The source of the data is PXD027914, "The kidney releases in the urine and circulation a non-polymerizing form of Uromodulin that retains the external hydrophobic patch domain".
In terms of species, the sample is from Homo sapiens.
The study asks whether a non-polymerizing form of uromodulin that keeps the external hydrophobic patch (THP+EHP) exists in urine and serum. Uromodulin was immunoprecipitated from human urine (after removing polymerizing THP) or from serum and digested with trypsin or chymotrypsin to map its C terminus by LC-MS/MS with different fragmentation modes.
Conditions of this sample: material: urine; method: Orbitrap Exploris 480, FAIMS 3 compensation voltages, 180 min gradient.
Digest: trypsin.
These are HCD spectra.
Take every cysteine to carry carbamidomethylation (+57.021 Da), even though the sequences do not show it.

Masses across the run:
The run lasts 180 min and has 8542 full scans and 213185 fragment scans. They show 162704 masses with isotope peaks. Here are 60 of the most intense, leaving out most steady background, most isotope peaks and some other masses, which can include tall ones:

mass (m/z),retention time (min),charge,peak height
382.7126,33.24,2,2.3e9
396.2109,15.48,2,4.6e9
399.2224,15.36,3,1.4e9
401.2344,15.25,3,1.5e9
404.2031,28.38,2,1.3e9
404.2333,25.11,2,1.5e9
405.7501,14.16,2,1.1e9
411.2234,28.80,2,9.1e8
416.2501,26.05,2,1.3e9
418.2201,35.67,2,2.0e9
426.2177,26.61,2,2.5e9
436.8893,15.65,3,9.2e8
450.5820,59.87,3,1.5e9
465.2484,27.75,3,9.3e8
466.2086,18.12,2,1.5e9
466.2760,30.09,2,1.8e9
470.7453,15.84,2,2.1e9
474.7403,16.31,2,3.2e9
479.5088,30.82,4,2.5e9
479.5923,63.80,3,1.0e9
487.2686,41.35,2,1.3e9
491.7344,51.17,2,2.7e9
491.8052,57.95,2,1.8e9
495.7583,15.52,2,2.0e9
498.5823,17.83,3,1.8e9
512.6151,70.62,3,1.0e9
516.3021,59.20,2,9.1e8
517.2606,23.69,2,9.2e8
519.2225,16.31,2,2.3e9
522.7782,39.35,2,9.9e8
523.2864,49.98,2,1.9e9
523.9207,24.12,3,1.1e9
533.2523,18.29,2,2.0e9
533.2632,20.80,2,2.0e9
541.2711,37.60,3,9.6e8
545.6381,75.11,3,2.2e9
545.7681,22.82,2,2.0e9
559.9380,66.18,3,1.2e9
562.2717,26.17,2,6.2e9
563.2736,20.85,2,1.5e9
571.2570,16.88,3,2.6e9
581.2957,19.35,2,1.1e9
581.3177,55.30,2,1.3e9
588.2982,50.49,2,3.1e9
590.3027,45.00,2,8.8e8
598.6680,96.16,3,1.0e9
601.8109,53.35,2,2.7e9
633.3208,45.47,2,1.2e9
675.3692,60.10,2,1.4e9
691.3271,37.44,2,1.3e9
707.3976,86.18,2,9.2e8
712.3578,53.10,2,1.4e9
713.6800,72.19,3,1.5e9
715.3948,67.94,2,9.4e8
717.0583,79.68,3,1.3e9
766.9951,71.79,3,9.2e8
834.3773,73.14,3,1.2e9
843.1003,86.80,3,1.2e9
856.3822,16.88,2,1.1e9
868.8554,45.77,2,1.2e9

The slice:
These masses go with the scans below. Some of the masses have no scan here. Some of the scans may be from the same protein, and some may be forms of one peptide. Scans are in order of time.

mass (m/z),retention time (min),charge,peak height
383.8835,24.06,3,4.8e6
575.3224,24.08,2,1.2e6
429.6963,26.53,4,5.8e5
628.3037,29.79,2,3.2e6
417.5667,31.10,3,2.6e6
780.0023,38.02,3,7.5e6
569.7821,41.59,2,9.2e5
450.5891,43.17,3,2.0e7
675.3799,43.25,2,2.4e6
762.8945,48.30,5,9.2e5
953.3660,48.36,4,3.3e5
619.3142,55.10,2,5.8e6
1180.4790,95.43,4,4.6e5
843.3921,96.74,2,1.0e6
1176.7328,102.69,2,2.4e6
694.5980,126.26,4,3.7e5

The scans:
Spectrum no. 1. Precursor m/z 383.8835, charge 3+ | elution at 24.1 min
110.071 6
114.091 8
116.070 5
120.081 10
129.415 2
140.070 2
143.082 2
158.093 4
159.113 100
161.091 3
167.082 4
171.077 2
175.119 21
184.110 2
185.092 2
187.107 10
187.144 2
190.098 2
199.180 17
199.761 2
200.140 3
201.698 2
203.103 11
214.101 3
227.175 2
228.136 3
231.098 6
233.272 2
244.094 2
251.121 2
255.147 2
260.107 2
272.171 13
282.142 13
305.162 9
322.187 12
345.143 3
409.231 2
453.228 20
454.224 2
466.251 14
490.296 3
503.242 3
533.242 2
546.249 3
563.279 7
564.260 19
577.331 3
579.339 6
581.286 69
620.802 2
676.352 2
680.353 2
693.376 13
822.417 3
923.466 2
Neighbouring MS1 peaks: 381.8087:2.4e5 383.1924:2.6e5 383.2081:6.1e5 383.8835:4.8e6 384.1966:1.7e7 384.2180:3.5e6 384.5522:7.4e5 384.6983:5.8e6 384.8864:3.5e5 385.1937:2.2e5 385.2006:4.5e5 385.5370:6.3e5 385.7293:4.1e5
Peak labels:
175.119 y_1 +R
272.171 y_2 +P
409.231 y_3 +H
466.251 y_4 +G
579.339 y_5 +L
693.376 y_6 +N
822.417 y_7 +E
923.466 y_8 +T
227.175 b_2 +LI
158.093 y_1-17
255.147 y_2-17
676.352 y_6-17
453.228 y_8-18^2
199.180 a_2
110.071 H immonium
Rank 1: LITENLGHPR - confident, 99%
Protein: Low-density lipoprotein receptor-related protein 2 (LRP2, P98164)

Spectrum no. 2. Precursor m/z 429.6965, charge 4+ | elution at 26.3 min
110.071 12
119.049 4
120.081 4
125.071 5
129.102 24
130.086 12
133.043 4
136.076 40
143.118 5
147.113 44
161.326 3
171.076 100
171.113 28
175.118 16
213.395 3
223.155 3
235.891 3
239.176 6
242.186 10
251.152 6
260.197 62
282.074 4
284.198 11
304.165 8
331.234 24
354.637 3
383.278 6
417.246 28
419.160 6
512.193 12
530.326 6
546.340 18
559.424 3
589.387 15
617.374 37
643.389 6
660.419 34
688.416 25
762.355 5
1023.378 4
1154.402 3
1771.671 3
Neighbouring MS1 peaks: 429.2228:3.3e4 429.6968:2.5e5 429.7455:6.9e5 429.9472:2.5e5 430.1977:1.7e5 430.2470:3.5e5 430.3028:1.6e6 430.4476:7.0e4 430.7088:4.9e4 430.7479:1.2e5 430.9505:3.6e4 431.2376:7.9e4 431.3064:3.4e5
Peak labels:
175.118 y_1 +R
304.165 y_2 +E
417.246 y_3 +L
530.326 y_4 +I
251.152 b_2 +HL
354.637 b_5^2 +CHC
419.160 b_6^2 +E
1023.378 b_8 +EG
512.193 b_8^2
223.155 a_2
110.071 H immonium
133.043 C(cam) immonium
136.076 Y immonium
Rank 1: HLCHCEEGYILER - confident, 99%
Protein: Low-density lipoprotein receptor-related protein 2 (LRP2, P98164)

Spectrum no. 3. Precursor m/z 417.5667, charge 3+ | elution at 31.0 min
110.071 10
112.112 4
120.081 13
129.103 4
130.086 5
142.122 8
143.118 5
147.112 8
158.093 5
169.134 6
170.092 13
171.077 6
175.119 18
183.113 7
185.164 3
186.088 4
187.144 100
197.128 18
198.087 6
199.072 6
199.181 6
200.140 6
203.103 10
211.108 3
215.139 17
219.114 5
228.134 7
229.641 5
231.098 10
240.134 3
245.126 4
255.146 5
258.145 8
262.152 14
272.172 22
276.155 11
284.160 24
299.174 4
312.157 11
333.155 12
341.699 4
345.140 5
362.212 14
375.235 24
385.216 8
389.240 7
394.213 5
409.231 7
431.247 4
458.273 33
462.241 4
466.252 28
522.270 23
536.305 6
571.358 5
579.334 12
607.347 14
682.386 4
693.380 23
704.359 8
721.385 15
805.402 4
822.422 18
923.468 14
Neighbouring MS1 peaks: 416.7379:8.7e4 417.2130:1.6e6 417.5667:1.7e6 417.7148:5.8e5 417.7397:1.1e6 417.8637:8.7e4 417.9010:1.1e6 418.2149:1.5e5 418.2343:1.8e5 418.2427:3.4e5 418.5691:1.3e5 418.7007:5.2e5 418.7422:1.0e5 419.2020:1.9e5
Compared with scan 1, the neutral mass is about 101.05 Da heavier. The peaks in common include scan 1's y_1, y_2, y_3, y_4, y_5, y_6, y_7 and y_8.
Peak labels:
175.119 y_1 +R
272.172 y_2 +P
409.231 y_3 +H
466.252 y_4 +G
579.334 y_5 +L
693.380 y_6 +N
822.422 y_7 +E
923.468 y_8 +T
462.241 y_8^2
215.139 b_2 +TL
158.093 y_1-17
255.146 y_2-17
805.402 y_7-17
197.128 b_2-18
187.144 a_2
200.140 int NL-28
203.103 int TE-28
228.134 int NL
231.098 int TE
345.140 int TEN
110.071 H immonium
Rank 1: TLITENLGHPR - confident, 99%
Protein: Low-density lipoprotein receptor-related protein 2 (LRP2, P98164)

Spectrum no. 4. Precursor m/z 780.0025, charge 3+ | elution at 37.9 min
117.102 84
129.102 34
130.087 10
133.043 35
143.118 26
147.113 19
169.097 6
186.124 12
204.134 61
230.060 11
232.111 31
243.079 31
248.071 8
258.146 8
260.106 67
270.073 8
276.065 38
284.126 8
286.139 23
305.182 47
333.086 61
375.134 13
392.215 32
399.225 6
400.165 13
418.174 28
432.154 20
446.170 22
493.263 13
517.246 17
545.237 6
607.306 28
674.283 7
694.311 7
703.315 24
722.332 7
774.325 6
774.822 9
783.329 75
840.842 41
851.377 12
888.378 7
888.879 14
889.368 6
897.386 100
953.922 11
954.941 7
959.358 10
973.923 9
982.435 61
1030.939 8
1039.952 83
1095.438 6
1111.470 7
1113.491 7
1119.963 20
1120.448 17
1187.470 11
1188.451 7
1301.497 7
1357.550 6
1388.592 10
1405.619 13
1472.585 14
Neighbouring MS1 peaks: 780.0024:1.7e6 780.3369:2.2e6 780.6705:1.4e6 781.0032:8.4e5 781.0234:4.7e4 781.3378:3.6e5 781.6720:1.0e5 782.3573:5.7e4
Peak labels:
147.113 y_1 +K
204.134 y_2 +G
305.182 y_3 +T
392.215 y_4 +S
493.263 y_5 +T
607.306 y_6 +N
722.332 y_7 +N[Deamidated]
851.377 y_8 +E
1095.438 y_10 +ED
1405.619 y_13 +PGR
703.315 y_13^2
783.329 y_14^2 +C
840.842 y_15^2 +D
897.386 y_16^2 +L
953.922 y_17^2 +I
982.435 y_18^2 +G
1039.952 y_19^2 +D
1119.963 y_20^2 +C
260.106 b_2 +VC
375.134 b_3 +D
432.154 b_4 +G
545.237 b_5 +I
129.102 y_1-18
130.087 y_1-17
186.124 y_2-18
1388.592 y_13-17
694.311 y_13-18^2
774.822 y_14-17^2
888.378 y_16-18^2
888.879 y_16-17^2
973.923 y_18-17^2
1030.939 y_19-18^2
232.111 a_2
517.246 a_5
774.325 precursor-17^3
248.071 int CD-28
276.065 int CD
286.139 int DGI
333.086 int CDG
399.225 int DGIL
446.170 int CDGI
133.043 C(cam) immonium
Rank 1: VCDGILDCPGREDEN[Deamidated]NTSTGK - probable, 95%
Protein: Low-density lipoprotein receptor-related protein 2 (LRP2, P98164)

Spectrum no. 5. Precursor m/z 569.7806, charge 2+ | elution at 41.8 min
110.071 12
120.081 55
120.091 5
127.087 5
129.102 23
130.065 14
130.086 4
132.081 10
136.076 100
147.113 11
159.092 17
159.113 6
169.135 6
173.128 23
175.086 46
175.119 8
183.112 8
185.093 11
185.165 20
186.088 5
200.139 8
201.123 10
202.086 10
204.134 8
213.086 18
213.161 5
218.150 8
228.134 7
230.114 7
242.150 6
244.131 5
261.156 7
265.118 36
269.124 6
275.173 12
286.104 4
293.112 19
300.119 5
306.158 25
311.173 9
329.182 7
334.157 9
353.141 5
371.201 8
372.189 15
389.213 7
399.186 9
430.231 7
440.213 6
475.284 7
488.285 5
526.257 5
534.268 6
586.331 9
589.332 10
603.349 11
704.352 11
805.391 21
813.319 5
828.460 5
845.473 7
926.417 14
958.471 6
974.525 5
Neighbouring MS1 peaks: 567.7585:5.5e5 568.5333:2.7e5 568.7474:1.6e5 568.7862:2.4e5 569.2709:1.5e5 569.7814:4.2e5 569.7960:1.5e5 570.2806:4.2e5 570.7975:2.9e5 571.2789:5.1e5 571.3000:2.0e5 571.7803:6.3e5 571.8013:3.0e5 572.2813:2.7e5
Peak labels:
147.113 y_1 +K
261.156 y_2 +N
389.213 y_3 +Q
488.285 y_4 +V
589.332 y_5 +T
704.352 y_6 +D
805.391 y_7 +T
334.157 b_2 +FW
129.102 y_1-18
130.086 y_1-17
244.131 y_2-17
372.189 y_3-17
306.158 a_2
311.173 int TVQ-18
329.182 int TVQ
120.081 F immonium
159.092 W immonium
Rank 1: FWTDTVQNK - confident, 99%
Protein: Low-density lipoprotein receptor-related protein 2 (LRP2, P98164)

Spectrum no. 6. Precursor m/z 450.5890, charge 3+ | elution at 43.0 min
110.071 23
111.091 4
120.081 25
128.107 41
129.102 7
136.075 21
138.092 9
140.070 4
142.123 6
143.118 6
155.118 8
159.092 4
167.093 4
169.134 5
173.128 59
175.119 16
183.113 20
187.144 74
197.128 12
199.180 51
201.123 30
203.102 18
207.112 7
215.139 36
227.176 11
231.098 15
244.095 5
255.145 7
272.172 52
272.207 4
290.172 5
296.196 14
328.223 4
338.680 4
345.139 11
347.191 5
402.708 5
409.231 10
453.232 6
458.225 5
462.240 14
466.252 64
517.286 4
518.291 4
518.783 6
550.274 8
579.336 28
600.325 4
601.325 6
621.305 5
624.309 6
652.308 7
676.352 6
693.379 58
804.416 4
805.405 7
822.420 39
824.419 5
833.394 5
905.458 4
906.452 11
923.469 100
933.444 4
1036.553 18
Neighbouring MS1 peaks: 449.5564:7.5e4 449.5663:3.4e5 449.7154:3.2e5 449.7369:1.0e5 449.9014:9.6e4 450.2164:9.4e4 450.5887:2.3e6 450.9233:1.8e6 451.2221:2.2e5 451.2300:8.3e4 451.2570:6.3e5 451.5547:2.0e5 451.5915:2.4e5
Compared with scan 3, this peptide measures about 99.07 Da heavier. Recurring here: scan 3's y_2, y_3, y_4, y_5, y_6, y_7, y_8 and y_8^2.
Peak labels:
175.119 y_1 +R
272.172 y_2 +P
409.231 y_3 +H
466.252 y_4 +G
579.336 y_5 +L
290.172 y_5^2
693.379 y_6 +N
347.191 y_6^2
822.420 y_7 +E
923.469 y_8 +T
462.240 y_8^2
1036.553 y_9 +I
518.783 y_9^2
201.123 b_2 +VT
255.145 y_2-17
676.352 y_6-17
338.680 y_6-17^2
804.416 y_7-18
402.708 y_7-18^2
905.458 y_8-18
453.232 y_8-18^2
183.113 b_2-18
296.196 b_3-18
173.128 a_2
187.144 int TL-28
197.128 int TL-18
199.180 int LI-28
203.102 int TE-28
215.139 int TL
227.176 int LI
231.098 int TE
328.223 int TLI
345.139 int TEN
458.225 int ITEN
110.071 H immonium
Rank 1: VTLITENLGHPR - confident, 99%
Protein: Low-density lipoprotein receptor-related protein 2 (LRP2, P98164)

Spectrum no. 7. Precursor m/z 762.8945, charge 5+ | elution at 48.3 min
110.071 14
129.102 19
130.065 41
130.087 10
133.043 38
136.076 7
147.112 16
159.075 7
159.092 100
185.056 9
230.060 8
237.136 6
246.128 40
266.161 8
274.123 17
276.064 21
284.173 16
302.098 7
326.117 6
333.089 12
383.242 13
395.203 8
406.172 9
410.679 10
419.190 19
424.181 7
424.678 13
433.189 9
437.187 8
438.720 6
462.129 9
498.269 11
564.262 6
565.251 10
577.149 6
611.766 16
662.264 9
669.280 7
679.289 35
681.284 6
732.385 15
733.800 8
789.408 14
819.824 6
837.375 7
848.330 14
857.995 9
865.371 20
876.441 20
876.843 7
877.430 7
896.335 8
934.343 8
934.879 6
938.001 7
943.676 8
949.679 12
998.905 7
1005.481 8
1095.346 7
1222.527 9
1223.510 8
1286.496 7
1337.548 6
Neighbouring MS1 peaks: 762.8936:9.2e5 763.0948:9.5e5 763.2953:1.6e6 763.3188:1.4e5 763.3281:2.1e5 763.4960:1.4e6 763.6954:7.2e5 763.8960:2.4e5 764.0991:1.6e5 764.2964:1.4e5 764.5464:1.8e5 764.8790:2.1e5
Peak labels:
147.112 y_1 +K
284.173 y_2 +H
383.242 y_3 +V
498.269 y_4 +D
732.385 y_6 +PH
789.408 y_7 +G
395.203 y_7^2
876.441 y_8 +S
438.720 y_8^2
1005.481 y_9 +E
1222.527 y_11 +GC
611.766 y_11^2
1337.548 y_12 +D
669.280 y_12^2
733.800 y_13^2 +E
819.824 y_15^2 +GD
876.843 y_16^2 +N
934.343 y_17^2 +D
1286.496 y_23^2
857.995 y_23^3
896.335 y_24^3 +D
949.679 y_25^3 +C
274.123 b_2 +CI
437.187 b_3 +Y
565.251 b_4 +Q
679.289 b_5 +N
865.371 b_6 +W
129.102 y_1-18
130.087 y_1-17
266.161 y_2-18
662.264 b_5-17
848.330 b_6-17
133.043 a_1
246.128 a_2
837.375 a_6
237.136 int VH
276.064 int CD
302.098 int DGE
333.089 int CDG
406.172 int YQN
462.129 int CDGE
110.071 H immonium
136.076 Y immonium
159.092 W immonium
Rank 1: CIYQNWVCDGEDDCKDNGDEDGCESGPHDVHK - confident, 99%
Protein: Low-density lipoprotein receptor-related protein 2 (LRP2, P98164)

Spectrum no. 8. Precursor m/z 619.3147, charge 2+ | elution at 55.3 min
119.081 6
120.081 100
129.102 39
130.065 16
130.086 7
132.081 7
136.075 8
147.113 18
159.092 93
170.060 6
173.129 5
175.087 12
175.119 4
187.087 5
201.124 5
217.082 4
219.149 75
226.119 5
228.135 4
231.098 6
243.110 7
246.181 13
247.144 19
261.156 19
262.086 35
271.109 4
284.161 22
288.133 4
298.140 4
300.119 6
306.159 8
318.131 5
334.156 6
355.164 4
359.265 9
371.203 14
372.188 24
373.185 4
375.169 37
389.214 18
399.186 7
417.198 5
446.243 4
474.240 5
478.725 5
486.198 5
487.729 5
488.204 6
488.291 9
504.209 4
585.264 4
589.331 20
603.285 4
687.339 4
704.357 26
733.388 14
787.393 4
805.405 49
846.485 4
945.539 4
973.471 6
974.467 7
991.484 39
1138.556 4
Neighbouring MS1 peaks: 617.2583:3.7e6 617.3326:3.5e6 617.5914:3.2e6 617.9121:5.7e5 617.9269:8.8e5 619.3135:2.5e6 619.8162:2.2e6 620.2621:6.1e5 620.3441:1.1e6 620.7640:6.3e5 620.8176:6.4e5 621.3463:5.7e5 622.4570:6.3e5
Compared with scan 5, the neutral mass is about 99.07 Da heavier. Shared peaks include that scan's y_1, y_2, y_3, y_5, y_6 and y_7.
Peak labels:
147.113 y_1 +K
261.156 y_2 +N
389.214 y_3 +Q
589.331 y_5 +TV
704.357 y_6 +D
805.405 y_7 +T
991.484 y_8 +W
1138.556 y_9 +F
247.144 b_2 +VF
129.102 y_1-18
130.086 y_1-17
371.203 y_3-18
372.188 y_3-17
787.393 y_7-18
973.471 y_8-18
487.729 y_8-17^2
219.149 a_2
173.129 int TV-28
201.124 int TV
217.082 int TD
228.135 int VQ
243.110 int QN
288.133 int WT
300.119 int TDT-18
306.159 int FW-28
318.131 int TDT
334.156 int FW
417.198 int TDTV
504.209 int WTDT
120.081 F immonium
159.092 W immonium
Rank 1: VFWTDTVQNK - confident, 99%
Protein: Low-density lipoprotein receptor-related protein 2 (LRP2, P98164)

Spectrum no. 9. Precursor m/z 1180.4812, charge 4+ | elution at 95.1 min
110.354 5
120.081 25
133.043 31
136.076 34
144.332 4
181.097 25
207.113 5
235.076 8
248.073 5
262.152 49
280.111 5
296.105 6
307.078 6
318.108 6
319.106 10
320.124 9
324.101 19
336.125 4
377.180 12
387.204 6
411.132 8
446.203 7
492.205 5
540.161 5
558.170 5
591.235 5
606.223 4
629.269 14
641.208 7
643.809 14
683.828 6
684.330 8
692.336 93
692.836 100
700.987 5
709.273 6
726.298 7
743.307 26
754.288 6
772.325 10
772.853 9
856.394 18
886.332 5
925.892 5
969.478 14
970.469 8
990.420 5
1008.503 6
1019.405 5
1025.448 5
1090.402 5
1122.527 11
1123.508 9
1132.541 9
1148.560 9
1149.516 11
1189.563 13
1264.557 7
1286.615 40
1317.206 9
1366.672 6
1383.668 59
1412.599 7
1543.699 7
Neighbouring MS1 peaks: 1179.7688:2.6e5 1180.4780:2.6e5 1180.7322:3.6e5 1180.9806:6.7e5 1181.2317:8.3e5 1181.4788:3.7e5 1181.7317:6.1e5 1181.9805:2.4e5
Peak labels:
262.152 y_2 +SR
377.180 y_3 +D
492.205 y_4 +N[Deamidated]
629.269 y_5 +H
743.307 y_6 +N
856.394 y_7 +I
969.478 y_8 +I
1132.541 y_9 +Y
1189.563 y_10 +G
1286.615 y_11 +P
643.809 y_11^2
1383.668 y_12 +P
692.336 y_12^2
1543.699 y_13 +C
324.101 b_2 +YC
411.132 b_3 +S
558.170 b_4 +M[Oxidation]
1090.402 b_9
683.828 y_12-17^2
540.161 b_4-18
641.208 b_5-18
754.288 b_6-18
296.105 a_2
235.076 int SM[Oxidation]
248.073 int CS
319.106 int CSA
336.125 int SM[Oxidation]T
446.203 int PYGGA
120.081 F immonium
133.043 C(cam) immonium
136.076 Y immonium
684.330 y_12-17^2 M+1
692.836 y_12^2 M+1
Rank 1: YCSM[Oxidation]TLCSALNCQYQCHETPYGGACFCPPGYIINHN[Deamidated]DSR - probable, 90%
Protein: Low-density lipoprotein receptor-related protein 2 (LRP2, P98164)

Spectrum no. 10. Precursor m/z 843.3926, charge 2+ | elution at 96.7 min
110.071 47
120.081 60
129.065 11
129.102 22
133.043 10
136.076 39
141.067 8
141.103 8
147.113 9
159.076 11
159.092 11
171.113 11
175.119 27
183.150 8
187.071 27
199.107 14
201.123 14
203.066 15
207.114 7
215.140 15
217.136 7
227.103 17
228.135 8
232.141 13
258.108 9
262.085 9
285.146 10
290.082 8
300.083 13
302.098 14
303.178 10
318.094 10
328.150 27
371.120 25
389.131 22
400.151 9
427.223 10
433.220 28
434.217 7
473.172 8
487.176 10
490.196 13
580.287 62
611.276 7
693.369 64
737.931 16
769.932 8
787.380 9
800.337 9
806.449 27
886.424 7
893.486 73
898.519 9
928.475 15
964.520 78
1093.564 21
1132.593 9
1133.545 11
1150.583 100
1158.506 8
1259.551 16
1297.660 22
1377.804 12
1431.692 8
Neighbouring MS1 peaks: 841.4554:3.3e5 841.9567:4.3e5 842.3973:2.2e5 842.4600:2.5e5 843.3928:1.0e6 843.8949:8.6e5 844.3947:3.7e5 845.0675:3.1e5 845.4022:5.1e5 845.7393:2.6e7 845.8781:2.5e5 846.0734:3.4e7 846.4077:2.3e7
Peak labels:
175.119 y_1 +R
232.141 y_2 +G
433.220 y_4 +SN
580.287 y_5 +F
693.369 y_6 +I
806.449 y_7 +I
893.486 y_8 +S
964.520 y_9 +A
1093.564 y_10 +E
1150.583 y_11 +G
1297.660 y_12 +F
187.071 b_2 +AN[Deamidated]
302.098 b_3 +D
389.131 b_4 +S
1133.545 y_11-17
371.120 b_4-18
159.076 a_2
201.123 int SI
203.066 int DS
258.108 int GEA
300.083 int N[Deamidated]DS-18
318.094 int N[Deamidated]DS
120.081 F immonium
Rank 1: AN[Deamidated]DSFGEASIIFSNGR - confident, 98%
Protein: Low-density lipoprotein receptor-related protein 2 (LRP2, P98164)

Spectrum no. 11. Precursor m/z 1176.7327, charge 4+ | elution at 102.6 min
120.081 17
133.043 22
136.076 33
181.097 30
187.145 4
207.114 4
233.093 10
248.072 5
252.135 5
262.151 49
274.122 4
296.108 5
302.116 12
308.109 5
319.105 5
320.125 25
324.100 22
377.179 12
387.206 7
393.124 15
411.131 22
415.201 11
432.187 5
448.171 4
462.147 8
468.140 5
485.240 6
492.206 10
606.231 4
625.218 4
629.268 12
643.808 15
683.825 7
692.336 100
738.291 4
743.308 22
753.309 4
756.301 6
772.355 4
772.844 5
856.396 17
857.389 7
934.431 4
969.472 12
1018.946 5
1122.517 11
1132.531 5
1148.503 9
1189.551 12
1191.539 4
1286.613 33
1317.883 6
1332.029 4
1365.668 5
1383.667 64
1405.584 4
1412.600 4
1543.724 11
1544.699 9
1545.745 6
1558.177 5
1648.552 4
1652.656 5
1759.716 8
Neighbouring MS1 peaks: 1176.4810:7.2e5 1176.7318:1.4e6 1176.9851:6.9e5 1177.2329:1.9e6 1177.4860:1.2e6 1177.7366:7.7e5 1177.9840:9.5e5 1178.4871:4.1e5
Peak labels:
262.151 y_2 +SR
377.179 y_3 +D
492.206 y_4 +N[Deamidated]
629.268 y_5 +H
743.308 y_6 +N
856.396 y_7 +I
969.472 y_8 +I
485.240 y_8^2
1132.531 y_9 +Y
1189.551 y_10 +G
1286.613 y_11 +P
643.808 y_11^2
1383.667 y_12 +P
692.336 y_12^2
1543.724 y_13 +C
772.355 y_13^2
1148.503 y_20^2
324.100 b_2 +YC
411.131 b_3 +S
756.301 b_6 +MTL
1365.668 y_12-18
683.825 y_12-17^2
393.124 b_3-18
625.218 b_5-18
738.291 b_6-18
296.108 a_2
233.093 int MT
248.072 int CS
252.135 int PPG
274.122 int LC
302.116 int SMT-18
308.109 int CF
319.105 int CSA
320.125 int SMT
415.201 int PPGY
468.140 int CFC
606.231 int PYGGAC
120.081 F immonium
133.043 C(cam) immonium
136.076 Y immonium
Rank 1: YCSMTLCSALNCQYQCHETPYGGACFCPPGYIINHN[Deamidated]DSR at M+1 - probable, 90%
Protein: Low-density lipoprotein receptor-related protein 2 (LRP2, P98164)

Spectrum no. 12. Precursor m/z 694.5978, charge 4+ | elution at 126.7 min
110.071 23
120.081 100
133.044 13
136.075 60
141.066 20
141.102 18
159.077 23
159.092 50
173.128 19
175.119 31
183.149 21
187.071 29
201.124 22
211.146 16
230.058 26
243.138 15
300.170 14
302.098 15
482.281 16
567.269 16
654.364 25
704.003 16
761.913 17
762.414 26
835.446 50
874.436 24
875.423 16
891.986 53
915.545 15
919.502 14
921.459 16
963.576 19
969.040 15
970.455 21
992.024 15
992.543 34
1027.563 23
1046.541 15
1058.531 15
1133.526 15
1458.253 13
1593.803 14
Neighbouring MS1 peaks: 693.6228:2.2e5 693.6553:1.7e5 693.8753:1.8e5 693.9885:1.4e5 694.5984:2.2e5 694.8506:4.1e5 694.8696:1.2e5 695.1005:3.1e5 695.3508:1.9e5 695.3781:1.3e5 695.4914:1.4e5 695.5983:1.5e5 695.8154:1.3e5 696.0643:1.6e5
Compared with scan 10, this peptide measures about 1089.59 Da heavier. Recurring here: scan 10's b_2, b_3 and y_1.
Peak labels:
175.119 y_1 +R
482.281 y_4 +IHG
761.913 y_14^2
835.446 y_15^2 +F
891.986 y_16^2 +I
992.024 y_18^2 +SI
1027.563 y_19^2 +A
187.071 b_2 +AN[Deamidated]
302.098 b_3 +D
159.077 a_2
110.071 H immonium
120.081 F immonium
762.414 y_14^2 M+1
Rank 1: AN[Deamidated]DSFGEASIIFSNGRDLLIGDIHGR - probable, 90%
Protein: Low-density lipoprotein receptor-related protein 2 (LRP2, P98164)

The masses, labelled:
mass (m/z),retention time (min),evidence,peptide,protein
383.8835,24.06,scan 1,LITENLGHPR,LRP2
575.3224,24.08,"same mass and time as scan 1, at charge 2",LITENLGHPR,LRP2
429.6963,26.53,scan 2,HLCHCEEGYILER,LRP2
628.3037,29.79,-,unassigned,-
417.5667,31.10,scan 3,TLITENLGHPR,LRP2
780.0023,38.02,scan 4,VCDGILDCPGREDEN[Deamidated]NTSTGK,LRP2
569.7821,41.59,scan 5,FWTDTVQNK,LRP2
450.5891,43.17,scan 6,VTLITENLGHPR,LRP2
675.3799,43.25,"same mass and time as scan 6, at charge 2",VTLITENLGHPR,LRP2
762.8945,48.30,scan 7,CIYQNWVCDGEDDCKDNGDEDGCESGPHDVHK,LRP2
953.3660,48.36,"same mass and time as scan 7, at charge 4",CIYQNWVCDGEDDCKDNGDEDGCESGPHDVHK,LRP2
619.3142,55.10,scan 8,VFWTDTVQNK,LRP2
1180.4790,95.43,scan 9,YCSM[Oxidation]TLCSALNCQYQCHETPYGGACFCPPGYIINHN[Deamidated]DSR,LRP2
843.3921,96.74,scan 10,AN[Deamidated]DSFGEASIIFSNGR,LRP2
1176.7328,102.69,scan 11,YCSMTLCSALNCQYQCHETPYGGACFCPPGYIINHN[Deamidated]DSR at M+1,LRP2
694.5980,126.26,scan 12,AN[Deamidated]DSFGEASIIFSNGRDLLIGDIHGR,LRP2

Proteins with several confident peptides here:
- Scans 1, 2, 3, 4, 5, 6, 7, 8, 9, 10, 11 and 12: 11 peptides of Low-density lipoprotein receptor-related protein 2 (LRP2, P98164). These scans cover residues 234-265, 285-344, 369-381, 387-412, 438-447 and 502-513 of its 4655 residues.